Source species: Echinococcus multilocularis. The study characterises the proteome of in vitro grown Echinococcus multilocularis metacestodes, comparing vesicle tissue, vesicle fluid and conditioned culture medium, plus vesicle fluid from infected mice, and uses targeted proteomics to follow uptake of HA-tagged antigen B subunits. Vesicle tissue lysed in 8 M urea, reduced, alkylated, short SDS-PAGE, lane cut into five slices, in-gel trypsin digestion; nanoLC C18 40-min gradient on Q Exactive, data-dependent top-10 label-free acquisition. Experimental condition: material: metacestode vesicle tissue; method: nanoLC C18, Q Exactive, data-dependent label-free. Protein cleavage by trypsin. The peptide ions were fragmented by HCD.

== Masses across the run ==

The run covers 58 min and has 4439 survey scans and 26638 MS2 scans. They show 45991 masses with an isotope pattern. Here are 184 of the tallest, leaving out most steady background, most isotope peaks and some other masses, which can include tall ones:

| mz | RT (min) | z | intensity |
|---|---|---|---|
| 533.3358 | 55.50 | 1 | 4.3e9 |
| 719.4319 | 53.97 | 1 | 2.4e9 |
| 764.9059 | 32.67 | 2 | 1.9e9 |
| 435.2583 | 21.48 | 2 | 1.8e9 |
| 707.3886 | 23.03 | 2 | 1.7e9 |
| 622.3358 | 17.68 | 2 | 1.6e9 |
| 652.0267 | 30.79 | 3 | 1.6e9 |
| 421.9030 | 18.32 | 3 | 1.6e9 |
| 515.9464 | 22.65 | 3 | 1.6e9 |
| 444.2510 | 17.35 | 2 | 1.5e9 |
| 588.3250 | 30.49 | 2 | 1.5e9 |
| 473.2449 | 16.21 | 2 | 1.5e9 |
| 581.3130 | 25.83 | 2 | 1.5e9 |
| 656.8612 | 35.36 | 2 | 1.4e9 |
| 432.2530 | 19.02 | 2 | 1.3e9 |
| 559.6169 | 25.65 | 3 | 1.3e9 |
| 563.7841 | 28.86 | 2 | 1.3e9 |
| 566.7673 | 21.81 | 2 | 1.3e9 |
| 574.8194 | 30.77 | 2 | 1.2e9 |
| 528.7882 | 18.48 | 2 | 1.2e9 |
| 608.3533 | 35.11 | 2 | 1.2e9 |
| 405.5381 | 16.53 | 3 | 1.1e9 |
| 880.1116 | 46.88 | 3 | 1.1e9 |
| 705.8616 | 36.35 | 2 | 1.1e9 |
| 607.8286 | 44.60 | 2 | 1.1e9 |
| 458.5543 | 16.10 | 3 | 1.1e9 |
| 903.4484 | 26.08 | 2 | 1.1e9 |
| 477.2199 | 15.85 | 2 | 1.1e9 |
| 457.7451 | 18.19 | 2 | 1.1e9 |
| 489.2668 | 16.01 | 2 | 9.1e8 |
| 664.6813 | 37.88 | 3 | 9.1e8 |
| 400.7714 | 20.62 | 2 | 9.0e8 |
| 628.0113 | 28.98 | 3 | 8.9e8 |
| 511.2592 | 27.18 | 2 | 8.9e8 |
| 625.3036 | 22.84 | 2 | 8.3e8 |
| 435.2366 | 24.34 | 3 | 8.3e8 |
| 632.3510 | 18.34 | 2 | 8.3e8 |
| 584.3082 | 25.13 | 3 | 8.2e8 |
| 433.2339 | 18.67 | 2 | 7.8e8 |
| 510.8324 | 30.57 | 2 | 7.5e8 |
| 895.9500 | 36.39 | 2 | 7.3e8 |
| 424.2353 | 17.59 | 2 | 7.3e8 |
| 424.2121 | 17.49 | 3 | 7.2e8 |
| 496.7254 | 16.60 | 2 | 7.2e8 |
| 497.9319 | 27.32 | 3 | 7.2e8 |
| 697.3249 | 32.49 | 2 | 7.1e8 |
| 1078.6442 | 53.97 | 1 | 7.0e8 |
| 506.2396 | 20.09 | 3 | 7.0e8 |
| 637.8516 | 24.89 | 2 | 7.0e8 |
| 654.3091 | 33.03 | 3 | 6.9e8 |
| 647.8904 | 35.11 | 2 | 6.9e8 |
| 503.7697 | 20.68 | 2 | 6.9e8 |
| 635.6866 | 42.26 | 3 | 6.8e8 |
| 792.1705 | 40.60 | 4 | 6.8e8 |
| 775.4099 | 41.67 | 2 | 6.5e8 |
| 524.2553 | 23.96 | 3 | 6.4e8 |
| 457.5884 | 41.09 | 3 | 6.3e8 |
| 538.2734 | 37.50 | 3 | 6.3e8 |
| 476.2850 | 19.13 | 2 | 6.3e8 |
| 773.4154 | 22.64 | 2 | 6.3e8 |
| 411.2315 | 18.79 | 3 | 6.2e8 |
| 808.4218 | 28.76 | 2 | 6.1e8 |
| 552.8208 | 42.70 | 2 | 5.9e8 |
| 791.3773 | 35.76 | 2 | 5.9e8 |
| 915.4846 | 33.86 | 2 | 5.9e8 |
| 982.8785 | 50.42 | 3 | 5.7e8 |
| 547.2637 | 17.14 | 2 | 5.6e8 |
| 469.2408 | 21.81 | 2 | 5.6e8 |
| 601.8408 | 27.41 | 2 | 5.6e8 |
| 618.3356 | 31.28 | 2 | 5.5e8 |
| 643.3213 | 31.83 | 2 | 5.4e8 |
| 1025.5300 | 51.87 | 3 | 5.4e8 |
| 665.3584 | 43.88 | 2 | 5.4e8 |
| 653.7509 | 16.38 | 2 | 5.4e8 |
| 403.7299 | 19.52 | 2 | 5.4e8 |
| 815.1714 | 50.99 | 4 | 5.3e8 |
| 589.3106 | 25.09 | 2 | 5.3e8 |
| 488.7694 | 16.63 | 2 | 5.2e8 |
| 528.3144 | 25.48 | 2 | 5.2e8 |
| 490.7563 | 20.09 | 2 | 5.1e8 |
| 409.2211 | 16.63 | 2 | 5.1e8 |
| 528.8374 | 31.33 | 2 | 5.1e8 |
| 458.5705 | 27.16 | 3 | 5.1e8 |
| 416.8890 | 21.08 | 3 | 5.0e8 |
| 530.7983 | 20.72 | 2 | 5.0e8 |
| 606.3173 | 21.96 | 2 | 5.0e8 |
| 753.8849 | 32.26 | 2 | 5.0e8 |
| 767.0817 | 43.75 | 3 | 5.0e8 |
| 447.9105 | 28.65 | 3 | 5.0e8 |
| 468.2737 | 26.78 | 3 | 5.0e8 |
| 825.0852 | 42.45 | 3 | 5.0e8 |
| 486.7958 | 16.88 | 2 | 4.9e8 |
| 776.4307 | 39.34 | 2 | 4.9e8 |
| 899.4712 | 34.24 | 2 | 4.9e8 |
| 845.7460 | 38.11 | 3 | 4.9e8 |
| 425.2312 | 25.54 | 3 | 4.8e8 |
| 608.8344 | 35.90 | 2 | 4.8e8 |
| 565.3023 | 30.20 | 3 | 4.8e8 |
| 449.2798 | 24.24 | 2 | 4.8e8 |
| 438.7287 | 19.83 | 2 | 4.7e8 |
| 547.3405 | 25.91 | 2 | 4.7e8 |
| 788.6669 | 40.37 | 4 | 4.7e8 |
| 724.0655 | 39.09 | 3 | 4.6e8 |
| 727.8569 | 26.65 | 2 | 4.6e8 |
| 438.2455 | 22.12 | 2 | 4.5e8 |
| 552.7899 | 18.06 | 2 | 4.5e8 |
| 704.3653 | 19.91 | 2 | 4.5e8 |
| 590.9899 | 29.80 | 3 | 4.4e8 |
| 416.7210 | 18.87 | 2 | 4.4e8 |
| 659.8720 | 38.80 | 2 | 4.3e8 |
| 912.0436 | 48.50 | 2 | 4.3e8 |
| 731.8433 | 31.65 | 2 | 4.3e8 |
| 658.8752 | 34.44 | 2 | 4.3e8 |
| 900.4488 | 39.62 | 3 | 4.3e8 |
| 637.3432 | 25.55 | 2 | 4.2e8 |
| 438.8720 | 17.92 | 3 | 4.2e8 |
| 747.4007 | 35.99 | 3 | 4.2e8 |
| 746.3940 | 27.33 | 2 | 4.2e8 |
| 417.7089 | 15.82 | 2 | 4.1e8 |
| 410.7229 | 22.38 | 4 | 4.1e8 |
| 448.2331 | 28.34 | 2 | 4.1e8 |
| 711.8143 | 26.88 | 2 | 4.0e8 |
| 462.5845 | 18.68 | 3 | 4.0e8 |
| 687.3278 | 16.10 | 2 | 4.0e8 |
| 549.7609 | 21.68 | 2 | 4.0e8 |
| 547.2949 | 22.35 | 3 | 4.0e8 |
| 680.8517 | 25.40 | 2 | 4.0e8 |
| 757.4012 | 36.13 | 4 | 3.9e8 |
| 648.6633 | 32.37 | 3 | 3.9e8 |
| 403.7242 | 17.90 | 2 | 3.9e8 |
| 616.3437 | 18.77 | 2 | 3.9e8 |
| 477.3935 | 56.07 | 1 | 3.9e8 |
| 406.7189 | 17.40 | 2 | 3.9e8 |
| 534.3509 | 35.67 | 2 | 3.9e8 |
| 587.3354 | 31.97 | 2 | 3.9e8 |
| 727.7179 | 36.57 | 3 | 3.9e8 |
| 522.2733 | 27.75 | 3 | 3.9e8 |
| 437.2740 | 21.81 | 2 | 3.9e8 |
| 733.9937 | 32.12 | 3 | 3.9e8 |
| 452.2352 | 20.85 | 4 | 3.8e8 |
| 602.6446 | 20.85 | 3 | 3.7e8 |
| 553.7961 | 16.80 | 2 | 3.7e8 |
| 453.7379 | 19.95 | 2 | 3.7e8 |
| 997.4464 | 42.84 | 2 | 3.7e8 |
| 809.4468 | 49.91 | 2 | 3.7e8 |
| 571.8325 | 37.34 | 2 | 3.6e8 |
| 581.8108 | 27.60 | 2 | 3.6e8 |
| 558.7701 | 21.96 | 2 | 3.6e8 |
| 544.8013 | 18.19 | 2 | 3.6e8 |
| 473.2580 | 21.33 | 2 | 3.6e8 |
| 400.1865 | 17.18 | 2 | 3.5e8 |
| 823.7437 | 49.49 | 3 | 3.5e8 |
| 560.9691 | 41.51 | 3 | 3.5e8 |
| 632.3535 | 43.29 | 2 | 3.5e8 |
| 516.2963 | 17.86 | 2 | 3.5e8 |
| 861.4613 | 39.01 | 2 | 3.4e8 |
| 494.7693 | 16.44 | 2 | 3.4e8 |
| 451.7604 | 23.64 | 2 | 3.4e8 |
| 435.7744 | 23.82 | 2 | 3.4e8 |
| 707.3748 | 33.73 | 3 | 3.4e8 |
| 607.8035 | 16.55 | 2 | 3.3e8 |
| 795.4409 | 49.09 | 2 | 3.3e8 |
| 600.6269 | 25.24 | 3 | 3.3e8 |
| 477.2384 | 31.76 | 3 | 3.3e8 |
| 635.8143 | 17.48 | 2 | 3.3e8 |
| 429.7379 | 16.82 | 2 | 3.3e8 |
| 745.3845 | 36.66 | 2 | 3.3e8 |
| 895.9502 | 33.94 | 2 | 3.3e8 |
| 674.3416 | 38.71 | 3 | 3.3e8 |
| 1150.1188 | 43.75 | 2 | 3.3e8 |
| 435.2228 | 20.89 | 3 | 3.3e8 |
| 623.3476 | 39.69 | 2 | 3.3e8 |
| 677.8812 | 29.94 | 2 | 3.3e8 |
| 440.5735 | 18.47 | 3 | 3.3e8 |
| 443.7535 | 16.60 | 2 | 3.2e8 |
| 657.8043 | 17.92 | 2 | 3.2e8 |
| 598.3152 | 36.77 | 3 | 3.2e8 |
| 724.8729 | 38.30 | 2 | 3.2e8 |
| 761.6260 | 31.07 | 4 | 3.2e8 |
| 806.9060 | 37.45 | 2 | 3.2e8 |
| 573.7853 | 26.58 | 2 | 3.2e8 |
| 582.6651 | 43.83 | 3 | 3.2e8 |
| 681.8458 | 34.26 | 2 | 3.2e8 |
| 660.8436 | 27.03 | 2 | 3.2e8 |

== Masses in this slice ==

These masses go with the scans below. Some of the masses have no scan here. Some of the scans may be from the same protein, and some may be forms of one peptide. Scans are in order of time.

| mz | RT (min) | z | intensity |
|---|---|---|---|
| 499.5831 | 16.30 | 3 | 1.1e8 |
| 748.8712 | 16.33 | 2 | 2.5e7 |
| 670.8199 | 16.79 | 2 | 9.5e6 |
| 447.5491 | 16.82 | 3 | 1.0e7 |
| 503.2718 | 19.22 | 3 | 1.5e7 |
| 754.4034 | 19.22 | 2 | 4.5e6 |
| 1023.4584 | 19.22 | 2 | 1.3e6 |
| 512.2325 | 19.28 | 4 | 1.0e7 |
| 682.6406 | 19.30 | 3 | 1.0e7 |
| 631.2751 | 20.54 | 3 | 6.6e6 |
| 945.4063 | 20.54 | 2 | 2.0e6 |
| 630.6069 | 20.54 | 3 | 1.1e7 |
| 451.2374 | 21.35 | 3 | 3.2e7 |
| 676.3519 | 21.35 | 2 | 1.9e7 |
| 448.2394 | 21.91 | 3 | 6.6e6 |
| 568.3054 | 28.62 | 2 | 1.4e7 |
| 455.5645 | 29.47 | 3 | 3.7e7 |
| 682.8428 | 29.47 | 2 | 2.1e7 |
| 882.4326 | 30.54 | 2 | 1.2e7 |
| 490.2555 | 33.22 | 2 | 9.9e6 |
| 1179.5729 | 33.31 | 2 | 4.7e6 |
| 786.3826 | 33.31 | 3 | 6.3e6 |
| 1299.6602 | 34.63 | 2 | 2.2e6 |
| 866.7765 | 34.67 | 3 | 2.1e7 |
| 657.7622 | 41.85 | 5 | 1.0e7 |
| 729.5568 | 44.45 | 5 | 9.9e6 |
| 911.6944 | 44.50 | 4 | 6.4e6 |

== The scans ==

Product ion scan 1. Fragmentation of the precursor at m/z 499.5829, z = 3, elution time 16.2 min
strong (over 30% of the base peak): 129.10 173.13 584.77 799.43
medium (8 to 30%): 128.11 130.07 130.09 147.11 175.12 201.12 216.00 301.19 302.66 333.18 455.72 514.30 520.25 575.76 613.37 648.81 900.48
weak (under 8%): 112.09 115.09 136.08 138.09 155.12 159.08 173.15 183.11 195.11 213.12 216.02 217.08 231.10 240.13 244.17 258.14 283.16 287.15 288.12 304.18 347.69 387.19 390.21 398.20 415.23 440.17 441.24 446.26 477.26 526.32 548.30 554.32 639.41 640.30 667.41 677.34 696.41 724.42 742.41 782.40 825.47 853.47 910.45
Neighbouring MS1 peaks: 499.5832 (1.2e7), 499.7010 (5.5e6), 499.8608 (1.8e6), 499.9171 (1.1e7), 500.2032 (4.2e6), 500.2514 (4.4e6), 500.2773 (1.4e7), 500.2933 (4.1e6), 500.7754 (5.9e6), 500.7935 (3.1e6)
Fragment ions:
175.12 → y_1 +R
283.16 → y_4(2+) +AYR
347.69 → y_5(2+) +E
455.72 → y_7(2+) +SE
520.25 → y_8(2+) +E
584.77 → y_9(2+) +E
648.81 → y_10(2+) +K
201.12 → b_2 +SL
477.26 → y_3-NH3
548.30 → y_4-NH3
677.34 → y_5-NH3
575.76 → y_9-H2O(2+)
640.30 → y_10-NH3(2+)
183.11 → b_2-H2O
441.24 → b_4-NH3
173.13 → a_2
217.08 → ES internal
112.09 → imm(R-NH3)
136.08 → imm(Y)
Sequence: SLKEESEEAYRR, 0.99
Protein: Large ribosomal subunit protein uL18 (EmuJ_000217700, A0A087W1E5)
Another precursor seems to contribute: VTGEVVNGPK, 2+, precursor 500.28. Ions: y_1 147.11, y_2 244.17, b_3 258.14, y_3 301.19, b_4 387.19, y_4 415.23, y_5 514.30, y_6 613.37, y_7 742.41, y_8 799.43, y_9 900.48

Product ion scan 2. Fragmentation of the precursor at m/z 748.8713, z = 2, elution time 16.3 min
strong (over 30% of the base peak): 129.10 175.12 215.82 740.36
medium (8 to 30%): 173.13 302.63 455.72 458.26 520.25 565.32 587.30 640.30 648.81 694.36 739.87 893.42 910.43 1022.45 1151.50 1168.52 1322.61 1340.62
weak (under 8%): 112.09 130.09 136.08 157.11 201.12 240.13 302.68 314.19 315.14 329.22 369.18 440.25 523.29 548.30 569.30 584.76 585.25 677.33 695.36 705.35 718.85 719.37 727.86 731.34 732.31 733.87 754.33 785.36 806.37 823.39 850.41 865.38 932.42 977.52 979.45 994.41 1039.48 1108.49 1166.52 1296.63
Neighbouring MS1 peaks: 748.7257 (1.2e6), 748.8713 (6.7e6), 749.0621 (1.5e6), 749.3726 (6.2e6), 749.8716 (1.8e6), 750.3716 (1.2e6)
The same neutral mass as scan 1, at another charge and at about the same time. Shared peaks include that scan's b_2, y_1, y_7(2+), y_8(2+), y_9(2+) and y_10(2+).
Fragment ions:
175.12 → y_1 +R
565.32 → y_4 +AYR
694.36 → y_5 +E
910.43 → y_7 +SE
455.72 → y_7(2+)
1039.48 → y_8 +E
520.25 → y_8(2+)
1168.52 → y_9 +E
584.76 → y_9(2+)
1296.63 → y_10 +K
648.81 → y_10(2+)
705.35 → y_11(2+) +L
201.12 → b_2 +SL
329.22 → b_3 +K
458.26 → b_4 +E
587.30 → b_5 +E
932.42 → b_8 +SEE
1166.52 → b_10 +AY
1322.61 → b_11 +R
157.11 → y_1-H2O
314.19 → y_2-NH3
548.30 → y_4-NH3
677.33 → y_5-NH3
806.37 → y_6-NH3
893.42 → y_7-NH3
1022.45 → y_8-NH3
1151.50 → y_9-NH3
640.30 → y_10-NH3(2+)
440.25 → b_4-H2O
569.30 → b_5-H2O
173.13 → a_2
739.87 → precursor-H2O(2+)
740.36 → precursor-NH3(2+)
112.09 → imm(R-NH3)
136.08 → imm(Y)
Sequence: SLKEESEEAYRR, 0.99
Protein: Large ribosomal subunit protein uL18 (EmuJ_000217700, A0A087W1E5)

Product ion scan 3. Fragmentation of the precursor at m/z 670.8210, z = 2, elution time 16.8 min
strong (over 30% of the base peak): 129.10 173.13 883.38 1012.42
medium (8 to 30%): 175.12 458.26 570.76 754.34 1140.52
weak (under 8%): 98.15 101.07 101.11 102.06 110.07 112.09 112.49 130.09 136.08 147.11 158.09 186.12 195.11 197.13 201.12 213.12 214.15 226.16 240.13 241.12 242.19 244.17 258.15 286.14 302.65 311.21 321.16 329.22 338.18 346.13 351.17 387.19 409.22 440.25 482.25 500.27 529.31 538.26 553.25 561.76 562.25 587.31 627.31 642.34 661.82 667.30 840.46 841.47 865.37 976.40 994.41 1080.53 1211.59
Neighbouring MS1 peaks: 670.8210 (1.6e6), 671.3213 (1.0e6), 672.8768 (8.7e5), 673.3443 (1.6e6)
Compared with scan 1, the neutral mass is about 156.10 Da lighter. Shared peaks include scan 1's b_2 and y_1. Shifted by that mass, divided by the ion's charge: that scan's y_10(2+) to 570.76 (y_9(2+) here).
Fragment ions:
175.12 → y_1 +R
338.18 → y_2 +Y
409.22 → y_3 +A
538.26 → y_4 +E
667.30 → y_5 +E
754.34 → y_6 +S
883.38 → y_7 +E
1012.42 → y_8 +E
1140.52 → y_9 +K
570.76 → y_9(2+)
627.31 → y_10(2+) +L
201.12 → b_2 +SL
329.22 → b_3 +K
458.26 → b_4 +E
587.31 → b_5 +E
158.09 → y_1-NH3
321.16 → y_2-NH3
865.37 → y_7-H2O
994.41 → y_8-H2O
561.76 → y_9-H2O(2+)
562.25 → y_9-NH3(2+)
311.21 → b_3-H2O
440.25 → b_4-H2O
173.13 → a_2
240.13 → KE-H2O internal
242.19 → LK internal
258.15 → KE internal
346.13 → EES internal
387.19 → KEE internal
500.27 → LKEE internal
101.11 → imm(K)
102.06 → imm(E)
112.09 → imm(R-NH3)
136.08 → imm(Y)
Sequence: SLKEESEEAYR, 0.99
Protein: Large ribosomal subunit protein uL18 (EmuJ_000217700, A0A087W1E5)

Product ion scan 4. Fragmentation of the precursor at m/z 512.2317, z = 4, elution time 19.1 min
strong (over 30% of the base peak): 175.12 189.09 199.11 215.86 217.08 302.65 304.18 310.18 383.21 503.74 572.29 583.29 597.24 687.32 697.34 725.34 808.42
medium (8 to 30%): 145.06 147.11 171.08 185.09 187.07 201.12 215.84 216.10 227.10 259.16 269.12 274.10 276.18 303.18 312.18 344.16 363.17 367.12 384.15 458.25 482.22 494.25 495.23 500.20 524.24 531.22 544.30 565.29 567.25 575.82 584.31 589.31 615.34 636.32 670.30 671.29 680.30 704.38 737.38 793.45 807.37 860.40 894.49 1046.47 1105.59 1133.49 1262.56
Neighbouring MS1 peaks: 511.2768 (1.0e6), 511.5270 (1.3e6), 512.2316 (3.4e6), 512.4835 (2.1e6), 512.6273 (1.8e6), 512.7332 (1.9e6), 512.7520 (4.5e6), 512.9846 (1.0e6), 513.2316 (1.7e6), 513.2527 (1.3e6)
Fragment ions:
175.12 → y_1 +R
312.18 → y_2 +H
383.21 → y_3 +A
583.29 → y_5 +AE
697.34 → y_6 +N
860.40 → y_7 +Y
1046.47 → y_9 +GE
1133.49 → y_10 +S
567.25 → y_10(2+)
680.30 → y_12(2+) +PE
304.18 → b_2 +RF
458.25 → b_4 +PG
572.29 → b_5 +N
687.32 → b_6 +D
344.16 → b_6(2+)
494.25 → y_4-H2O
671.29 → y_12-H2O(2+)
670.30 → b_6-NH3
276.18 → a_2
544.30 → a_5
269.12 → PGN internal
274.10 → ESG internal
384.15 → PGND internal
500.20 → PESGE internal
Sequence: RFPGNDPESGEYNAEAHR, 0.99
Protein: Large ribosomal subunit protein uL18 (EmuJ_000217700, A0A087W1E5)

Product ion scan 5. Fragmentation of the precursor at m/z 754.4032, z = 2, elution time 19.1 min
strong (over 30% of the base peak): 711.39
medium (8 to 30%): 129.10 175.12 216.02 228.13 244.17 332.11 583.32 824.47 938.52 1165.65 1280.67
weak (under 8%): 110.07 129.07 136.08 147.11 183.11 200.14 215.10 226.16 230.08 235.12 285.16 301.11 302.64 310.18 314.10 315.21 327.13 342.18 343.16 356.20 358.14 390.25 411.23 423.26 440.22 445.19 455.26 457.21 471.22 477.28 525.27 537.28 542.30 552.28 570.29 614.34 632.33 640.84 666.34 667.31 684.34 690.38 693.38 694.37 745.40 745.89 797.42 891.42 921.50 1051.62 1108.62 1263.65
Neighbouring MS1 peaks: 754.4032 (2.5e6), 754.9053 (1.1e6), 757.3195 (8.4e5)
Fragment ions:
175.12 → y_1 +R
390.25 → y_3 +SK
477.28 → y_4 +S
614.34 → y_5 +H
711.39 → y_6 +P
824.47 → y_7 +I
938.52 → y_8 +N
1051.62 → y_9 +L
1108.62 → y_10 +G
1165.65 → y_11 +G
583.32 → y_11(2+)
1280.67 → y_12 +D
640.84 → y_12(2+)
690.38 → y_13(2+) +V
129.07 → b_2 +GA
228.13 → b_3 +V
343.16 → b_4 +D
457.21 → b_6 +GG
570.29 → b_7 +L
684.34 → b_8 +N
797.42 → b_9 +I
693.38 → y_6-H2O
694.37 → y_6-NH3
921.50 → y_8-NH3
1263.65 → y_12-NH3
632.33 → y_12-NH3(2+)
552.28 → b_7-H2O
667.31 → b_8-NH3
200.14 → a_3
745.40 → precursor-H2O(2+)
745.89 → precursor-NH3(2+)
215.10 → VD internal
230.08 → DGG internal
235.12 → PH internal
285.16 → GLN internal
342.18 → GGLN internal
537.28 → PHSSK internal
110.07 → imm(H)
Sequence: GAVDGGLNIPHSSKR, 0.99
Protein: Large ribosomal subunit protein uL18 (EmuJ_000217700, A0A087W1E5)

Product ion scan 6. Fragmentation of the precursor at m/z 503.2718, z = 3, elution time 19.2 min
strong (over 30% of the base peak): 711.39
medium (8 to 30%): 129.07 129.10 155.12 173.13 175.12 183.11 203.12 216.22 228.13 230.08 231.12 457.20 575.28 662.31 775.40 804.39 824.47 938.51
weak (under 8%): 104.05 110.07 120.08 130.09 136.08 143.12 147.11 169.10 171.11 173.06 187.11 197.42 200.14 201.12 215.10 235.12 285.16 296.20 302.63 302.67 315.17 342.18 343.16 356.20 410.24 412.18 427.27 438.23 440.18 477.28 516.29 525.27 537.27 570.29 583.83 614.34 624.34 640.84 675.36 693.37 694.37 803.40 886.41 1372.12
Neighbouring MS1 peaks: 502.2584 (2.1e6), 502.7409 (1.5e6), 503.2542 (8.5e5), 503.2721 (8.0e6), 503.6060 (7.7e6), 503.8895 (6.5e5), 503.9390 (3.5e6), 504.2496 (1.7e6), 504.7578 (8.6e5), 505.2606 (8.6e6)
The same neutral mass as scan 5, in a different charge state and at about the same time. Recurring here: that scan's b_7, y_1, y_4, y_5, y_6, y_7, y_8 and y_12(2+).
Fragment ions:
175.12 → y_1 +R
477.28 → y_4 +SSK
614.34 → y_5 +H
711.39 → y_6 +P
356.20 → y_6(2+)
824.47 → y_7 +I
938.51 → y_8 +N
640.84 → y_12(2+)
129.07 → b_2 +GA
228.13 → b_3 +V
343.16 → b_4 +D
457.20 → b_6 +GG
570.29 → b_7 +L
694.37 → y_6-NH3
200.14 → a_3
315.17 → a_4
143.12 → AV-CO internal
171.11 → AV internal
173.06 → DG internal
187.11 → VD-CO internal
215.10 → VD internal
230.08 → DGG internal
235.12 → PH internal
285.16 → GLN internal
342.18 → GGLN internal
110.07 → imm(H)
Sequence: GAVDGGLNIPHSSKR, 0.99
Protein: Large ribosomal subunit protein uL18 (EmuJ_000217700, A0A087W1E5)

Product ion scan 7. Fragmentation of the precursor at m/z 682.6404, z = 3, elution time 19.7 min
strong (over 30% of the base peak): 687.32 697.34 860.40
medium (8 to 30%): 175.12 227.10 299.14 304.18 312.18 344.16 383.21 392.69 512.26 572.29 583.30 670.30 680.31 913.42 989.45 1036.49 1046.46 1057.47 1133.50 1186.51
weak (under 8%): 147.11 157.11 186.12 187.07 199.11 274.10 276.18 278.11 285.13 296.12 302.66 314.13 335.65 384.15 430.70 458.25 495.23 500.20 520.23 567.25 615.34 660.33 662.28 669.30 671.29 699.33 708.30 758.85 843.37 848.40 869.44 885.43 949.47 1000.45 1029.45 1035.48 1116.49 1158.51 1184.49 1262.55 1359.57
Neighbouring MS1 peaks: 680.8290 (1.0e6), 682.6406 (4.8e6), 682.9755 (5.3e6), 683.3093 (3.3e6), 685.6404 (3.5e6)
Same neutral mass as scan 4, at another charge. Shared peaks include scan 4's y_3, y_5, y_6, y_7, y_9, y_10, y_10(2+) and y_12(2+).
Fragment ions:
175.12 → y_1 +R
312.18 → y_2 +H
383.21 → y_3 +A
512.26 → y_4 +E
583.30 → y_5 +A
697.34 → y_6 +N
860.40 → y_7 +Y
430.70 → y_7(2+)
989.45 → y_8 +E
495.23 → y_8(2+)
1046.46 → y_9 +G
1133.50 → y_10 +S
567.25 → y_10(2+)
1262.55 → y_11 +E
680.31 → y_12(2+) +P
304.18 → b_2 +RF
458.25 → b_4 +PG
572.29 → b_5 +N
687.32 → b_6 +D
344.16 → b_6(2+)
392.69 → b_7(2+) +P
913.42 → b_8 +E
1000.45 → b_9 +S
1057.47 → b_10 +G
1186.51 → b_11 +E
157.11 → y_1-H2O
843.37 → y_7-NH3
1029.45 → y_9-NH3
671.29 → y_12-H2O(2+)
669.30 → b_6-H2O
670.30 → b_6-NH3
335.65 → b_6-NH3(2+)
520.23 → b_10-H2O(2+)
276.18 → a_2
885.43 → a_8
187.07 → GE internal
199.11 → PE-CO internal
227.10 → PE internal
274.10 → ESG internal
278.11 → YN internal
296.12 → PES-H2O internal
314.13 → PES internal
500.20 → PESGE internal
Sequence: RFPGNDPESGEYNAEAHR, 0.99
Protein: Large ribosomal subunit protein uL18 (EmuJ_000217700, A0A087W1E5)

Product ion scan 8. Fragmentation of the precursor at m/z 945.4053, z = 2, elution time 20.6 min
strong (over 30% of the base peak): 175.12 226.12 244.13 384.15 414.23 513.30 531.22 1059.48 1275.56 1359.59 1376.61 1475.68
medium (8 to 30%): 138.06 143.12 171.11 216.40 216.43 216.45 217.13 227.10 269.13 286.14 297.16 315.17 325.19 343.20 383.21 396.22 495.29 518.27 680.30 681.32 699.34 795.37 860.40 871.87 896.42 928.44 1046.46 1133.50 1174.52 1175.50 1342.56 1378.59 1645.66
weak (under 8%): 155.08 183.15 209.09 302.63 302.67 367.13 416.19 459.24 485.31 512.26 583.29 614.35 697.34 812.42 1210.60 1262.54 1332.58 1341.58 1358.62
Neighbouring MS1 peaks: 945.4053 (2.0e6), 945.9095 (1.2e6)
Compared with scan 4, the neutral mass is about 156.10 Da lighter. The peaks in common include that scan's y_1, y_3, y_5, y_6, y_7, y_9, y_10 and y_12(2+). Moved by the same mass: that scan's b_5 to 416.19 (b_4 here), b_6 to 531.22 (b_5 here).
Fragment ions:
175.12 → y_1 +R
383.21 → y_3 +AH
512.26 → y_4 +E
583.29 → y_5 +A
697.34 → y_6 +N
860.40 → y_7 +Y
1046.46 → y_9 +GE
1133.50 → y_10 +S
1262.54 → y_11 +E
1359.59 → y_12 +P
680.30 → y_12(2+)
1645.66 → y_15 +GND
871.87 → y_16(2+) +P
416.19 → b_4
531.22 → b_5 +D
1341.58 → y_12-H2O
1342.56 → y_12-NH3
217.13 → a_2
269.13 → PGN internal
384.15 → PGND internal
Sequence: FPGNDPESGEYNAEAHR, 0.99
Protein: Large ribosomal subunit protein uL18 (EmuJ_000217700, A0A087W1E5)
Another precursor seems to contribute: VADKVTTDYTNYNTQR, 2+, precursor 944.96. Ions: b_2 171.11, b_3 286.14, b_4 414.23, b_5 513.30, y_4 518.27, b_6 614.35, y_6 795.37, y_7 896.42, y_8 1059.48, y_9 1174.52, y_10 1275.56, y_11 1376.61, y_12 1475.68

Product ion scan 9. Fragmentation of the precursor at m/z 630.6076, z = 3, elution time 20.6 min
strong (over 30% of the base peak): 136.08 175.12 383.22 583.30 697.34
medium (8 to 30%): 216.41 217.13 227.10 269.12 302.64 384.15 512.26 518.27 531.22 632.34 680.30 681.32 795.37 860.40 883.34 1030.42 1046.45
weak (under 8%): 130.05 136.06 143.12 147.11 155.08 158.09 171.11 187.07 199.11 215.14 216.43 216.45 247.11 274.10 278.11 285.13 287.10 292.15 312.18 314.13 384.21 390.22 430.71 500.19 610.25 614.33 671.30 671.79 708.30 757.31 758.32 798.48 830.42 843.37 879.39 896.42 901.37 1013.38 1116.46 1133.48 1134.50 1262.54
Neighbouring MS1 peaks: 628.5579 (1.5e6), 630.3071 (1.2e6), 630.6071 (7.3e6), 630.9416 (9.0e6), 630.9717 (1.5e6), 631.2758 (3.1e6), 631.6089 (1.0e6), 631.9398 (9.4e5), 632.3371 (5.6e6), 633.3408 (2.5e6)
The same neutral mass as scan 8, in a different charge state and at about the same time. Shared peaks include that scan's y_4, y_5, y_6, y_7, y_9, y_10, y_11 and y_12(2+).
Fragment ions:
175.12 → y_1 +R
312.18 → y_2 +H
383.22 → y_3 +A
512.26 → y_4 +E
583.30 → y_5 +A
292.15 → y_5(2+)
697.34 → y_6 +N
860.40 → y_7 +Y
430.71 → y_7(2+)
1046.45 → y_9 +GE
1133.48 → y_10 +S
1262.54 → y_11 +E
680.30 → y_12(2+) +P
531.22 → b_5
757.31 → b_7 +PE
901.37 → b_9 +SG
1030.42 → b_10 +E
158.09 → y_1-NH3
843.37 → y_7-NH3
1116.46 → y_10-NH3
671.30 → y_12-H2O(2+)
671.79 → y_12-NH3(2+)
610.25 → b_6-H2O
883.34 → b_9-H2O
1013.38 → b_10-NH3
217.13 → a_2
155.08 → PG internal
187.07 → GE internal
199.11 → PE-CO internal
227.10 → PE internal
269.12 → PGN internal
274.10 → ESG internal
278.11 → YN internal
287.10 → GND internal
314.13 → PES internal
384.15 → PGND internal
500.19 → PESGE internal
136.08 → imm(Y)
Sequence: FPGNDPESGEYNAEAHR, 0.99
Protein: Large ribosomal subunit protein uL18 (EmuJ_000217700, A0A087W1E5)

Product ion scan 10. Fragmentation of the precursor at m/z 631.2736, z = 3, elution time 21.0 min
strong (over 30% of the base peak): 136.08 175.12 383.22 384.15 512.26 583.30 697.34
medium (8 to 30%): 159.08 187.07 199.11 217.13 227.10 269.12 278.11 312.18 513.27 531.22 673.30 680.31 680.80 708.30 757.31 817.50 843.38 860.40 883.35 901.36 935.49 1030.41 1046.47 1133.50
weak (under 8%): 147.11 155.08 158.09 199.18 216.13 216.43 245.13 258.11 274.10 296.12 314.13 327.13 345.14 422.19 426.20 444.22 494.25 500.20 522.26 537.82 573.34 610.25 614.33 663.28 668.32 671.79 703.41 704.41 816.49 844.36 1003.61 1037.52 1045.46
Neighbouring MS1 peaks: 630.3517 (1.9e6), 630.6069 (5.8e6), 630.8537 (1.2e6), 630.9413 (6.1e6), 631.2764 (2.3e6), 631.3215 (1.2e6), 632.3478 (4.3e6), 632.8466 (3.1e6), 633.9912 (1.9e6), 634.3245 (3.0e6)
Fragment ions:
175.12 → y_1 +R
312.18 → y_2 +H
383.22 → y_3 +A
512.26 → y_4 +E
583.30 → y_5 +A
697.34 → y_6 +N
860.40 → y_7 +Y
1046.47 → y_9 +GE
1133.50 → y_10 +S
680.31 → y_12(2+) +PE
245.13 → b_2 +FP
531.22 → b_5 +GND
757.31 → b_7 +PE
901.36 → b_9 +SG
1030.41 → b_10 +E
158.09 → y_1-NH3
494.25 → y_4-H2O
843.38 → y_7-NH3
422.19 → y_7-NH3(2+)
671.79 → y_12-NH3(2+)
217.13 → a_2
155.08 → PG internal
159.08 → GE-CO internal
187.07 → GE internal
199.11 → PE-CO internal
227.10 → PE internal
269.12 → PGN internal
274.10 → ESG internal
278.11 → YN internal
296.12 → PES-H2O internal
314.13 → PES internal
327.13 → NDP internal
384.15 → PGND internal
500.20 → PESGE internal
610.25 → PGNDPE internal
136.08 → imm(Y)
Sequence: FPGNDPESGEYNAEAHR at M+2, 0.99
Protein: Large ribosomal subunit protein uL18 (EmuJ_000217700, A0A087W1E5)

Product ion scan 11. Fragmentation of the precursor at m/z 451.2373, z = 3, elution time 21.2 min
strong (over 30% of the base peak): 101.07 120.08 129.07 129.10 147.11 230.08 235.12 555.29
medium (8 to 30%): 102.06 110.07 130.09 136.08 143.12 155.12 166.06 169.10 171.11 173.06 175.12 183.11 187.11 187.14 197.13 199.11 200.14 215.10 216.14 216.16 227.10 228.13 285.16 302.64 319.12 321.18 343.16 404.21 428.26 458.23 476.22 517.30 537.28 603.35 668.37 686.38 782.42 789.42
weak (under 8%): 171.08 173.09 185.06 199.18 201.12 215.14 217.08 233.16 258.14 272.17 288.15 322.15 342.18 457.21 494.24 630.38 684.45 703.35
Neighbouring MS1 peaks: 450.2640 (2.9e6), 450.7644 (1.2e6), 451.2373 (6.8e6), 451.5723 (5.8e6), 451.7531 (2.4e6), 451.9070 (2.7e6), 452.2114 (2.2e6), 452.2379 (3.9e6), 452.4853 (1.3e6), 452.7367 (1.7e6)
Relative to scan 5, this peptide measures about 156.10 Da lighter. The peaks in common include scan 5's b_2, b_3, b_4 and b_6. Shifted by that mass: that scan's y_4 to 321.18 (y_3 here), y_5 to 458.23 (y_4 here), y_6 to 555.29 (y_5 here), y_7 to 668.37 (y_6 here), y_8 to 782.42 (y_7 here).
Fragment ions:
147.11 → y_1 +K
321.18 → y_3 +SS
458.23 → y_4 +H
555.29 → y_5 +P
668.37 → y_6 +I
782.42 → y_7 +N
129.07 → b_2 +GA
228.13 → b_3 +V
343.16 → b_4 +D
457.21 → b_6 +GG
129.10 → y_1-H2O
130.09 → y_1-NH3
216.14 → y_2-H2O
537.28 → y_5-H2O
101.07 → a_2
200.14 → a_3
230.08 → DGG internal
285.16 → GLN internal
322.15 → PHS internal
342.18 → GGLN internal
110.07 → imm(H)
Sequence: GAVDGGLNIPHSSK, 0.99
Protein: Large ribosomal subunit protein uL18 (EmuJ_000217700, A0A087W1E5)

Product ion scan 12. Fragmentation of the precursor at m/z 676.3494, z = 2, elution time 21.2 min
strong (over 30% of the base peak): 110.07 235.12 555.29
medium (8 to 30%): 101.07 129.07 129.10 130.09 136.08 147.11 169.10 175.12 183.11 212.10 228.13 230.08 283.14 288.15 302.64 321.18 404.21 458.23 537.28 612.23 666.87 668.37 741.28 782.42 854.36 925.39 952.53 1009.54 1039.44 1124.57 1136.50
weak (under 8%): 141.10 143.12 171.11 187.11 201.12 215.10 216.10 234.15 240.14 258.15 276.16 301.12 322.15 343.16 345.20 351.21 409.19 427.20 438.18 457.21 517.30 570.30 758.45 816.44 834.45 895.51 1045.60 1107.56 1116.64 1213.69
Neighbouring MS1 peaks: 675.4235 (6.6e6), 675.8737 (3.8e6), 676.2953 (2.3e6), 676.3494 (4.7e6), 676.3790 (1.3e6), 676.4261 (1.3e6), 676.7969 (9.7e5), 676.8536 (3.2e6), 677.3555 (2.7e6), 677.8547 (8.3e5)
The same neutral mass as scan 11, at another charge and at about the same time. Shared peaks include scan 11's b_4, b_6, y_1, y_3, y_4, y_5, y_6 and y_7.
Fragment ions:
147.11 → y_1 +K
234.15 → y_2 +S
321.18 → y_3 +S
458.23 → y_4 +H
555.29 → y_5 +P
668.37 → y_6 +I
782.42 → y_7 +N
895.51 → y_8 +L
952.53 → y_9 +G
1009.54 → y_10 +G
1124.57 → y_11 +D
129.07 → b_2 +GA
228.13 → b_3 +V
343.16 → b_4 +D
457.21 → b_6 +GG
570.30 → b_7 +L
129.10 → y_1-H2O
130.09 → y_1-NH3
537.28 → y_5-H2O
1107.56 → y_11-NH3
101.07 → a_2
143.12 → AV-CO internal
171.11 → AV internal
187.11 → VD-CO internal
215.10 → VD internal
230.08 → DGG internal
235.12 → PH internal
322.15 → PHS internal
409.19 → PHSS internal
110.07 → imm(H)
Sequence: GAVDGGLNIPHSSK, 0.99
Protein: Large ribosomal subunit protein uL18 (EmuJ_000217700, A0A087W1E5)

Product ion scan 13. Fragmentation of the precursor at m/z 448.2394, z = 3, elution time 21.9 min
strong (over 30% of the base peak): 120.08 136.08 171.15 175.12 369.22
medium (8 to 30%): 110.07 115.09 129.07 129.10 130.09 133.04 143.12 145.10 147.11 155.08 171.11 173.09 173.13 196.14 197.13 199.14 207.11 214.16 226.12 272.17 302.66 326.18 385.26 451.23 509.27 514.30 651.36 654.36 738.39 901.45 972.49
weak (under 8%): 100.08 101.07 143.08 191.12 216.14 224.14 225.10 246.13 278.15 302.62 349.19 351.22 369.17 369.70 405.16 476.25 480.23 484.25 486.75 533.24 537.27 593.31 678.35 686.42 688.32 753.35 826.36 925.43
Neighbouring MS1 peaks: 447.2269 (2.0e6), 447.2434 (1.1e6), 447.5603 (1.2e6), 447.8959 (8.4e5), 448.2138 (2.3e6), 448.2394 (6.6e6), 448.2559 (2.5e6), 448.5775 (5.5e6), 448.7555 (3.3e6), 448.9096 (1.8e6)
Fragment ions:
175.12 → y_1 +R
272.17 → y_2 +P
385.26 → y_3 +L
514.30 → y_4 +E
651.36 → y_5 +H
326.18 → y_5(2+)
738.39 → y_6 +S
369.70 → y_6(2+)
901.45 → y_7 +Y
451.23 → y_7(2+)
972.49 → y_8 +A
486.75 → y_8(2+)
537.27 → y_9(2+) +T
199.14 → b_2 +VV
171.15 → a_2
110.07 → imm(H)
136.08 → imm(Y)
Sequence: VVATAYSHELPR, 0.90
Protein: Large ribosomal subunit protein uL18 (EmuJ_000217700, A0A087W1E5)

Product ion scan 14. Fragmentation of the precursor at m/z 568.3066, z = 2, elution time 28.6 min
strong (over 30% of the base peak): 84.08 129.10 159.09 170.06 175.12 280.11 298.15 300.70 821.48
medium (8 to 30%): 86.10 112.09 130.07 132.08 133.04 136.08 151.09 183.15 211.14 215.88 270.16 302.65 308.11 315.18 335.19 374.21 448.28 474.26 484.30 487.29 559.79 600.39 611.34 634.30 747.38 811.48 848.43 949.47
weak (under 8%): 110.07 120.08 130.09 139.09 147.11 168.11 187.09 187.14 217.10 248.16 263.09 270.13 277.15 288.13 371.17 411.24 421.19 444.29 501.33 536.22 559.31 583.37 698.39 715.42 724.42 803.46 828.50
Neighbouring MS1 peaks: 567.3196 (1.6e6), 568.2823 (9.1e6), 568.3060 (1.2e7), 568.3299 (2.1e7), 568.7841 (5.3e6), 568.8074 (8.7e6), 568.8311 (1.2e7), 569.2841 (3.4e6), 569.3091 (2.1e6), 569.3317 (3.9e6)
Fragment ions:
175.12 → y_1 +R
501.33 → y_4 +GLR
600.39 → y_5 +V
300.70 → y_5(2+)
715.42 → y_6 +D
828.50 → y_7 +L
308.11 → b_2 +C(+57.02)F
421.19 → b_3 +L
536.22 → b_4 +D
484.30 → y_4-NH3
583.37 → y_5-NH3
698.39 → y_6-NH3
811.48 → y_7-NH3
133.04 → a_1
280.11 → a_2
559.79 → precursor-NH3(2+)
86.10 → imm(L/I)
112.09 → imm(R-NH3)
120.08 → imm(F)
Sequence: C(+57.02)FLDVGLRR, 0.99
Protein: Large ribosomal subunit protein uL18 (EmuJ_000217700, A0A087W1E5)
Another precursor seems to contribute: KWPLYLSTK, 2+, precursor 568.33. Ions: y_1 147.11, y_2 248.16, b_2 315.18, y_3 335.19, y_4 448.28, y_5 611.34, y_6 724.42, y_7 821.48

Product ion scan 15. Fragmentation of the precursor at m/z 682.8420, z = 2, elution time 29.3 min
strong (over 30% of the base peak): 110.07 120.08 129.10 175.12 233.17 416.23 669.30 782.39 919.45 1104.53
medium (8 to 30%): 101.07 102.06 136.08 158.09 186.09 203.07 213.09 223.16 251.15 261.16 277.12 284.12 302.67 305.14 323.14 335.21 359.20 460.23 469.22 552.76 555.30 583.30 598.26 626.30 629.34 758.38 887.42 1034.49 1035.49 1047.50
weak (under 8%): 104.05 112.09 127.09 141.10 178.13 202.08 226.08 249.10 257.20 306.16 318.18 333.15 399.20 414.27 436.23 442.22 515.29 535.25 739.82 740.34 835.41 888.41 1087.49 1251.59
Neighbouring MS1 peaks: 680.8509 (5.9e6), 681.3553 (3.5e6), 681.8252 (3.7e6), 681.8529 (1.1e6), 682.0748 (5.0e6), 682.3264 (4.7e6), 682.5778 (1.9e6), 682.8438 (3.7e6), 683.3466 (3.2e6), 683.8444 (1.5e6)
Fragment ions:
175.12 → y_1 +R
306.16 → y_2 +M
469.22 → y_3 +Y
598.26 → y_4 +E
669.30 → y_5 +A
782.39 → y_6 +I
919.45 → y_7 +H
460.23 → y_7(2+)
1047.50 → y_8 +Q
1104.53 → y_9 +G
552.76 → y_9(2+)
1251.59 → y_10 +F
626.30 → y_10(2+)
261.16 → b_2 +IF
318.18 → b_3 +G
583.30 → b_5 +QH
158.09 → y_1-NH3
1087.49 → y_9-NH3
233.17 → a_2
555.30 → a_5
186.09 → GQ internal
223.16 → HI-CO internal
251.15 → HI internal
323.14 → GQH internal
333.15 → FGQ internal
436.23 → GQHI internal
101.07 → imm(Q)
102.06 → imm(E)
104.05 → imm(M)
110.07 → imm(H)
112.09 → imm(R-NH3)
120.08 → imm(F)
136.08 → imm(Y)
Sequence: IFGQHIAEYMR, 0.99
Protein: Large ribosomal subunit protein uL18 (EmuJ_000217700, A0A087W1E5)

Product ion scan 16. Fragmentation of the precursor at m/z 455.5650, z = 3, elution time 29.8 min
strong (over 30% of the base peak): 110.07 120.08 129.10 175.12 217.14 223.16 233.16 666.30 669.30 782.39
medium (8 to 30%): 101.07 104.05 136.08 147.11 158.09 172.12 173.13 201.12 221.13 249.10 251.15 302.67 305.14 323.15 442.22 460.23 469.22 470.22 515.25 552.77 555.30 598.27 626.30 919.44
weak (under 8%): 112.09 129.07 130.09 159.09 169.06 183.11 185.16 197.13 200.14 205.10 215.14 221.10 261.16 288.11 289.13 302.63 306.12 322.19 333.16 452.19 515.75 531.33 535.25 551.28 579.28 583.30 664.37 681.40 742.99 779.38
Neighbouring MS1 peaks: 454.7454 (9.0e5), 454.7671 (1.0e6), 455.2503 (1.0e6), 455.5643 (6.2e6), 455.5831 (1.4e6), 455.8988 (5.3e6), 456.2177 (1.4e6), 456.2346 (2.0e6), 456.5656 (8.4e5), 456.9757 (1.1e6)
Same neutral mass as scan 15, at another charge and at about the same time. The peaks in common include that scan's y_3, y_4, y_5, y_6, y_7, y_7(2+), y_9(2+) and y_10(2+).
Fragment ions:
175.12 → y_1 +R
469.22 → y_3 +YM
598.27 → y_4 +E
669.30 → y_5 +A
782.39 → y_6 +I
919.44 → y_7 +H
460.23 → y_7(2+)
552.77 → y_9(2+) +GQ
626.30 → y_10(2+) +F
261.16 → b_2 +IF
583.30 → b_5 +GQH
158.09 → y_1-NH3
289.13 → y_2-NH3
452.19 → y_3-NH3
515.25 → y_8-H2O(2+)
515.75 → y_8-NH3(2+)
233.16 → a_2
555.30 → a_5
205.10 → FG internal
223.16 → HI-CO internal
251.15 → HI internal
322.19 → HIA internal
323.15 → GQH internal
333.16 → FGQ internal
470.22 → FGQH internal
101.07 → imm(Q)
104.05 → imm(M)
110.07 → imm(H)
112.09 → imm(R-NH3)
120.08 → imm(F)
136.08 → imm(Y)
Sequence: IFGQHIAEYMR, 0.99
Protein: Large ribosomal subunit protein uL18 (EmuJ_000217700, A0A087W1E5)

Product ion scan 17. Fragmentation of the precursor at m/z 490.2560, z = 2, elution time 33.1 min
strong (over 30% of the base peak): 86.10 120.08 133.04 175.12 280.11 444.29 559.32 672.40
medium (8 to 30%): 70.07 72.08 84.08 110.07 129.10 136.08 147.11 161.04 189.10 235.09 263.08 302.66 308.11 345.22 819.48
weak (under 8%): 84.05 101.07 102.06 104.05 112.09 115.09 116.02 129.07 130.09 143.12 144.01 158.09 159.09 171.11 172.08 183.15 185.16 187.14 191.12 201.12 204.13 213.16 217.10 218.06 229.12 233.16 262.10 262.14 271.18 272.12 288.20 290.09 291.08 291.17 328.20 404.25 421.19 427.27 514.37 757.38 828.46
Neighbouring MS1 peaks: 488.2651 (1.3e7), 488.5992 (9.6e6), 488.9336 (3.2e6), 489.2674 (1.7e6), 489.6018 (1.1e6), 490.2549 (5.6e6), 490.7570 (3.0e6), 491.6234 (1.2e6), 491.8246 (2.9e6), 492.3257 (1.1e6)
Relative to scan 14, the neutral mass is about 156.10 Da lighter. Recurring here: that scan's b_2, b_3 and y_1. Moved by the same mass: that scan's y_4 to 345.22 (y_3 here), y_5 to 444.29 (y_4 here), y_6 to 559.32 (y_5 here), y_7 to 672.40 (y_6 here).
Fragment ions:
175.12 → y_1 +R
288.20 → y_2 +L
345.22 → y_3 +G
444.29 → y_4 +V
559.32 → y_5 +D
672.40 → y_6 +L
819.48 → y_7 +F
308.11 → b_2 +C(+57.02)F
421.19 → b_3 +L
158.09 → y_1-NH3
271.18 → y_2-NH3
328.20 → y_3-NH3
427.27 → y_4-NH3
290.09 → b_2-H2O
133.04 → a_1
280.11 → a_2
143.12 → GL-CO internal
171.11 → GL internal
201.12 → LD-CO internal
229.12 → LD internal
272.12 → DVG internal
72.08 → imm(V)
86.10 → imm(L/I)
112.09 → imm(R-NH3)
120.08 → imm(F)
Sequence: C(+57.02)FLDVGLR, 0.99
Protein: Large ribosomal subunit protein uL18 (EmuJ_000217700, A0A087W1E5)

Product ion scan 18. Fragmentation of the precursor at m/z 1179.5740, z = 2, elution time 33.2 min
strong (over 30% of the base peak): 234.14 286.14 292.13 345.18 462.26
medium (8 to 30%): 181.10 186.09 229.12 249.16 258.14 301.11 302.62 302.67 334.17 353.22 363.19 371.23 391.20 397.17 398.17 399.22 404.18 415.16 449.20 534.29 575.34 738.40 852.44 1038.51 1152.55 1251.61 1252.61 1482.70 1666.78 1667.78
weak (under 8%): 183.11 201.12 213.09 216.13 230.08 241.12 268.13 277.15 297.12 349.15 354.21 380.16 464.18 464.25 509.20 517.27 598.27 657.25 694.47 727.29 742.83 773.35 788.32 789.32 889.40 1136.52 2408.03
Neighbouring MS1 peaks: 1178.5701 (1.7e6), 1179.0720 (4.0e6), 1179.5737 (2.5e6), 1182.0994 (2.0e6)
Fragment ions:
234.14 → y_2 +SK
363.19 → y_3 +E
462.26 → y_4 +V
575.34 → y_5 +L
738.40 → y_6 +Y
852.44 → y_7 +N
1038.51 → y_9 +GE
1152.55 → y_10 +N
1251.61 → y_11 +V
1666.78 → y_15
229.12 → b_2 +LD
286.14 → b_3 +G
399.22 → b_4 +L
216.13 → y_2-H2O
345.18 → y_3-H2O
268.13 → b_3-H2O
201.12 → a_2
258.14 → a_3
371.23 → a_4
186.09 → QG internal
249.16 → LY-CO internal
277.15 → LY internal
292.13 → YQ internal
301.11 → NGE internal
334.17 → GLY internal
349.15 → YQG internal
391.20 → NYL internal
415.16 → NGEN internal
449.20 → DGLY internal
464.18 → GENY internal
1252.61 → y_11 isotope
1667.78 → y_15 isotope
Sequence: LDGLYQGQTEVNGENYLVESK at M+2, 0.65; or LDGLYQGQTEVN(+0.98)GENYLVESK at M+1, 0.30
Deamidation and a 13C precursor both add about 1 Da.
Protein: Large ribosomal subunit protein uL18 (EmuJ_000217700, A0A087W1E5)

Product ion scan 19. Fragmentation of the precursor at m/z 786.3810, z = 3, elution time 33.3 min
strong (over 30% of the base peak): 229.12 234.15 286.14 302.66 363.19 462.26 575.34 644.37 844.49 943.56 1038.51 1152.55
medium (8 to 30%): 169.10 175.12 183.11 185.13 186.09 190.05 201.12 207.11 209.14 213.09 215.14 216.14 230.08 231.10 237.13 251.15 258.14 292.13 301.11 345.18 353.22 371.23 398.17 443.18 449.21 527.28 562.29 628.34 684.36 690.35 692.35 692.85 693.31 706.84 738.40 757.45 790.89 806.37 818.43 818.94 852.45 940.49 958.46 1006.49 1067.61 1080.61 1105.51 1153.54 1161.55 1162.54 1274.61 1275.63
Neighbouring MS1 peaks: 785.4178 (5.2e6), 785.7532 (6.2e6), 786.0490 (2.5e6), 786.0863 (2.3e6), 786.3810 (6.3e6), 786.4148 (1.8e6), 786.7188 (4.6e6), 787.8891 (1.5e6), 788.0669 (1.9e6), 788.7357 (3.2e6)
Fragment ions:
234.15 → y_2 +SK
363.19 → y_3 +E
462.26 → y_4 +V
575.34 → y_5 +L
738.40 → y_6 +Y
852.45 → y_7 +N
1038.51 → y_9 +GE
1152.55 → y_10 +N
229.12 → b_2 +LD
286.14 → b_3 +G
562.29 → b_5 +LY
690.35 → b_6 +Q
1105.51 → b_10
216.14 → y_2-H2O
345.18 → y_3-H2O
958.46 → b_9-H2O
201.12 → a_2
258.14 → a_3
301.11 → NGE internal
449.21 → DGLY internal
Sequence: LDGLYQGQTEVNGENYLVESK at M+1, 0.75; or LDGLYQGQTEVN(+0.98)GENYLVESK, 0.20
Deamidation and a 13C precursor both add about 1 Da.
Protein: Large ribosomal subunit protein uL18 (EmuJ_000217700, A0A087W1E5)

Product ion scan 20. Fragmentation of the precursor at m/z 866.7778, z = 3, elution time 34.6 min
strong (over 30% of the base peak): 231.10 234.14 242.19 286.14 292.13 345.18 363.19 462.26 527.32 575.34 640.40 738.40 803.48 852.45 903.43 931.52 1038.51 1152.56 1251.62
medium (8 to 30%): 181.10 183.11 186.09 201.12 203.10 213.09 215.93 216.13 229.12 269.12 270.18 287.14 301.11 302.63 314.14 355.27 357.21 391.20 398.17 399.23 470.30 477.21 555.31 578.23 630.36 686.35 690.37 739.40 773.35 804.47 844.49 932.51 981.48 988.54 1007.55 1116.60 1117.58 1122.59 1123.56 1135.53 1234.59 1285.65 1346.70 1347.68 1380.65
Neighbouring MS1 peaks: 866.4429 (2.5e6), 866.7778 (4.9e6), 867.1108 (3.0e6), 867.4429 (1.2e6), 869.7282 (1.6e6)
Fragment ions:
234.14 → y_2 +SK
363.19 → y_3 +E
462.26 → y_4 +V
575.34 → y_5 +L
738.40 → y_6 +Y
852.45 → y_7 +N
981.48 → y_8 +E
1038.51 → y_9 +G
1152.56 → y_10 +N
1251.62 → y_11 +V
1380.65 → y_12 +E
242.19 → b_2 +LK
355.27 → b_3 +L
470.30 → b_4 +D
527.32 → b_5 +G
640.40 → b_6 +L
803.48 → b_7 +Y
931.52 → b_8 +Q
988.54 → b_9 +G
1116.60 → b_10 +Q
1346.70 → b_12 +TE
216.13 → y_2-H2O
345.18 → y_3-H2O
1135.53 → y_10-NH3
1234.59 → y_11-NH3
186.09 → QG internal
201.12 → LD-CO internal
203.10 → TE-CO internal
213.09 → TE-H2O internal
229.12 → LD internal
231.10 → TE internal
269.12 → GQT-H2O internal
286.14 → LDG internal
287.14 → GQT internal
292.13 → YQ internal
301.11 → NGE internal
314.14 → QGQ internal
357.21 → KLD internal
391.20 → NYL internal
399.23 → LDGL internal
477.21 → YQGQ internal
Sequence: LKLDGLYQGQTEVNGENYLVESK at M+1, 0.99
Protein: Large ribosomal subunit protein uL18 (EmuJ_000217700, A0A087W1E5)

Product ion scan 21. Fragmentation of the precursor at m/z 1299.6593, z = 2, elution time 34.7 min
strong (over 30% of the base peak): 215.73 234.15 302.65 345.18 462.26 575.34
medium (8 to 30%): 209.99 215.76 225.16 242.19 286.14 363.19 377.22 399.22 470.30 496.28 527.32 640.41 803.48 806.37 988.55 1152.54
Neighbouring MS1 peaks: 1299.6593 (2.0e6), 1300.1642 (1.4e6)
Fragment ions:
234.15 → y_2 +SK
363.19 → y_3 +E
462.26 → y_4 +V
575.34 → y_5 +L
242.19 → b_2 +LK
470.30 → b_4 +LD
527.32 → b_5 +G
640.41 → b_6 +L
988.55 → b_9 +YQG
345.18 → y_3-H2O
225.16 → b_2-NH3
286.14 → LDG internal
399.22 → LDGL internal
Sequence: LKLDGLYQGQTEVNGENYLVESK at M+1, 0.90
Protein: Large ribosomal subunit protein uL18 (EmuJ_000217700, A0A087W1E5)

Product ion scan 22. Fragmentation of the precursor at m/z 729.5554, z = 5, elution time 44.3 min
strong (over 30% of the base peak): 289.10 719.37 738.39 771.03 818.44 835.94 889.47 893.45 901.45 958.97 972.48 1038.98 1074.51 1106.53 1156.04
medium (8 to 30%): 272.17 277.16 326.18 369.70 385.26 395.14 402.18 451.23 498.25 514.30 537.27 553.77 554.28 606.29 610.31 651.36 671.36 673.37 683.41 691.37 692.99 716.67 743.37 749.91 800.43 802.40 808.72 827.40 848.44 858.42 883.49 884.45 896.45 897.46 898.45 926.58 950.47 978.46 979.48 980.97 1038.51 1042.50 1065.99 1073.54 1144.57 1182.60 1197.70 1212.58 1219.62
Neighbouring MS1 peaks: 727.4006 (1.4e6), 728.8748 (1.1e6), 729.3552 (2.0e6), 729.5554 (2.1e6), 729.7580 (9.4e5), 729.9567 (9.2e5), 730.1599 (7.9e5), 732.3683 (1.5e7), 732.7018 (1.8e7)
Fragment ions:
272.17 → y_2 +PR
385.26 → y_3 +L
514.30 → y_4 +E
651.36 → y_5 +H
326.18 → y_5(2+)
738.39 → y_6 +S
369.70 → y_6(2+)
901.45 → y_7 +Y
451.23 → y_7(2+)
972.48 → y_8 +A
1073.54 → y_9 +T
537.27 → y_9(2+)
1144.57 → y_10 +A
749.91 → y_13(2+) +RVV
835.94 → y_15(2+) +GD
893.45 → y_16(2+) +D
958.97 → y_17(2+) +M
1038.98 → y_18(2+) +C(+57.02)
692.99 → y_18(3+)
1074.51 → y_19(2+) +A
716.67 → y_19(3+)
1156.04 → y_20(2+) +Y
771.03 → y_20(3+)
1212.58 → y_21(2+) +I
808.72 → y_21(3+)
606.29 → b_5
719.37 → b_6 +I
818.44 → b_7 +V
1106.53 → b_9 +C(+57.02)Q
553.77 → b_9(2+)
1219.62 → b_10 +I
610.31 → b_10(2+)
884.45 → y_16-H2O(2+)
1065.99 → y_19-NH3(2+)
800.43 → b_7-H2O
277.16 → IY internal
289.10 → C(+57.02)Q internal
395.14 → YAC(+57.02) internal
402.18 → C(+57.02)QI internal
Sequence: FTNKDIVC(+57.02)QIIYAC(+57.02)MDGDRVVATAYSHELPR at M+1, 0.99
Protein: Large ribosomal subunit protein uL18 (EmuJ_000217700, A0A087W1E5)

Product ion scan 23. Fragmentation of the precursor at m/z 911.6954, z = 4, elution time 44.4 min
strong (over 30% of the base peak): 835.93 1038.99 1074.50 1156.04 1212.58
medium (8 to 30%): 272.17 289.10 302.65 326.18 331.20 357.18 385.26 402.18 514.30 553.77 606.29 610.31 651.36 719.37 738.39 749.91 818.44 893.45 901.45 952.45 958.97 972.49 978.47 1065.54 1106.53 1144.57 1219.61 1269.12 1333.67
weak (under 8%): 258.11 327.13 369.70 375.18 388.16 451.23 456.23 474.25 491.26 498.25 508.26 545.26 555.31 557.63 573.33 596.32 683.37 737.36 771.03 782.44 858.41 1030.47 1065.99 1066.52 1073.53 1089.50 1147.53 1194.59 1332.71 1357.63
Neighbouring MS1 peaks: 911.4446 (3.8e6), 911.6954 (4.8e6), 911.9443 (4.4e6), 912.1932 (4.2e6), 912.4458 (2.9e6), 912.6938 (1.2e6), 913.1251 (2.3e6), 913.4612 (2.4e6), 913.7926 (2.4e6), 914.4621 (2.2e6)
Fragment ions:
272.17 → y_2 +PR
385.26 → y_3 +L
514.30 → y_4 +E
651.36 → y_5 +H
326.18 → y_5(2+)
738.39 → y_6 +S
369.70 → y_6(2+)
901.45 → y_7 +Y
451.23 → y_7(2+)
972.49 → y_8 +A
1073.53 → y_9 +T
1144.57 → y_10 +A
749.91 → y_13(2+) +RVV
835.93 → y_15(2+) +GD
557.63 → y_15(3+)
893.45 → y_16(2+) +D
958.97 → y_17(2+) +M
1038.99 → y_18(2+) +C(+57.02)
1074.50 → y_19(2+) +A
1156.04 → y_20(2+) +Y
771.03 → y_20(3+)
1212.58 → y_21(2+) +I
1269.12 → y_22(2+) +I
491.26 → b_4
606.29 → b_5 +D
719.37 → b_6 +I
818.44 → b_7 +V
978.47 → b_8 +C(+57.02)
1106.53 → b_9 +Q
553.77 → b_9(2+)
1219.61 → b_10 +I
610.31 → b_10(2+)
1332.71 → b_11 +I
1030.47 → y_18-NH3(2+)
1065.99 → y_19-NH3(2+)
1147.53 → y_20-NH3(2+)
1089.50 → b_9-NH3
545.26 → b_9-NH3(2+)
289.10 → C(+57.02)Q internal
388.16 → VC(+57.02)Q internal
402.18 → C(+57.02)QI internal
Sequence: FTNKDIVC(+57.02)QIIYAC(+57.02)MDGDRVVATAYSHELPR at M+1, 0.99
Protein: Large ribosomal subunit protein uL18 (EmuJ_000217700, A0A087W1E5)

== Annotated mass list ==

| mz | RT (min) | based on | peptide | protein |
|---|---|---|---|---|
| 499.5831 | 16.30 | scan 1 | SLKEESEEAYRR | Large ribosomal subunit protein uL18 (A0A087W1E5) |
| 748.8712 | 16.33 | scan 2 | SLKEESEEAYRR | Large ribosomal subunit protein uL18 (A0A087W1E5) |
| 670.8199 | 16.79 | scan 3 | SLKEESEEAYR | Large ribosomal subunit protein uL18 (A0A087W1E5) |
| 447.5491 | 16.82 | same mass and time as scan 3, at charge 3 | SLKEESEEAYR | Large ribosomal subunit protein uL18 (A0A087W1E5) |
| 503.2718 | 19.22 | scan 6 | GAVDGGLNIPHSSKR | Large ribosomal subunit protein uL18 (A0A087W1E5) |
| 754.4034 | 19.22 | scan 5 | GAVDGGLNIPHSSKR | Large ribosomal subunit protein uL18 (A0A087W1E5) |
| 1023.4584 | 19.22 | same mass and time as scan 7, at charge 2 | RFPGNDPESGEYNAEAHR | Large ribosomal subunit protein uL18 (A0A087W1E5) |
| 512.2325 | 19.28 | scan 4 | RFPGNDPESGEYNAEAHR | Large ribosomal subunit protein uL18 (A0A087W1E5) |
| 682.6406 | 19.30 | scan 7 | RFPGNDPESGEYNAEAHR | Large ribosomal subunit protein uL18 (A0A087W1E5) |
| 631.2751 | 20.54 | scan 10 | FPGNDPESGEYNAEAHR at M+2 | Large ribosomal subunit protein uL18 (A0A087W1E5) |
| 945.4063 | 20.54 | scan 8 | FPGNDPESGEYNAEAHR | Large ribosomal subunit protein uL18 (A0A087W1E5) |
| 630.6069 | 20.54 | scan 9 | FPGNDPESGEYNAEAHR | Large ribosomal subunit protein uL18 (A0A087W1E5) |
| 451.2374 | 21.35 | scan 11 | GAVDGGLNIPHSSK | Large ribosomal subunit protein uL18 (A0A087W1E5) |
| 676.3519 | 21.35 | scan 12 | GAVDGGLNIPHSSK | Large ribosomal subunit protein uL18 (A0A087W1E5) |
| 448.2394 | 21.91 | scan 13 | VVATAYSHELPR | Large ribosomal subunit protein uL18 (A0A087W1E5) |
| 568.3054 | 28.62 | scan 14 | C(+57.02)FLDVGLRR | Large ribosomal subunit protein uL18 (A0A087W1E5) |
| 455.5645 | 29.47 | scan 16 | IFGQHIAEYMR | Large ribosomal subunit protein uL18 (A0A087W1E5) |
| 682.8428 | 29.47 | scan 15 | IFGQHIAEYMR | Large ribosomal subunit protein uL18 (A0A087W1E5) |
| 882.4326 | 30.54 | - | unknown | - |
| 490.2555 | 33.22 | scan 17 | C(+57.02)FLDVGLR | Large ribosomal subunit protein uL18 (A0A087W1E5) |
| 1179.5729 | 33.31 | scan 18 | LDGLYQGQTEVNGENYLVESK at M+2 (uncertain) | Large ribosomal subunit protein uL18 (A0A087W1E5) |
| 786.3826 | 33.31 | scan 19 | LDGLYQGQTEVNGENYLVESK at M+1 (uncertain) | Large ribosomal subunit protein uL18 (A0A087W1E5) |
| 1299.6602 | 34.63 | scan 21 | LKLDGLYQGQTEVNGENYLVESK at M+1 | Large ribosomal subunit protein uL18 (A0A087W1E5) |
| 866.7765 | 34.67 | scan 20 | LKLDGLYQGQTEVNGENYLVESK at M+1 | Large ribosomal subunit protein uL18 (A0A087W1E5) |
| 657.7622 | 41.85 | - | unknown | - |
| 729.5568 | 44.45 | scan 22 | FTNKDIVC(+57.02)QIIYAC(+57.02)MDGDRVVATAYSHELPR at M+1 | Large ribosomal subunit protein uL18 (A0A087W1E5) |
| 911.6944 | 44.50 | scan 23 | FTNKDIVC(+57.02)QIIYAC(+57.02)MDGDRVVATAYSHELPR at M+1 | Large ribosomal subunit protein uL18 (A0A087W1E5) |

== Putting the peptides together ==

- Scans 1, 2, 3, 4, 5, 6, 7, 8, 9, 10, 11, 12, 13, 14, 15, 16, 17, 18, 19, 20, 21, 22 and 23: 13 peptides of Large ribosomal subunit protein uL18 (EmuJ_000217700, A0A087W1E5). These scans cover residues 55-85, 113-135, 143-151, 164-195 and 198-220 of its 299 residues.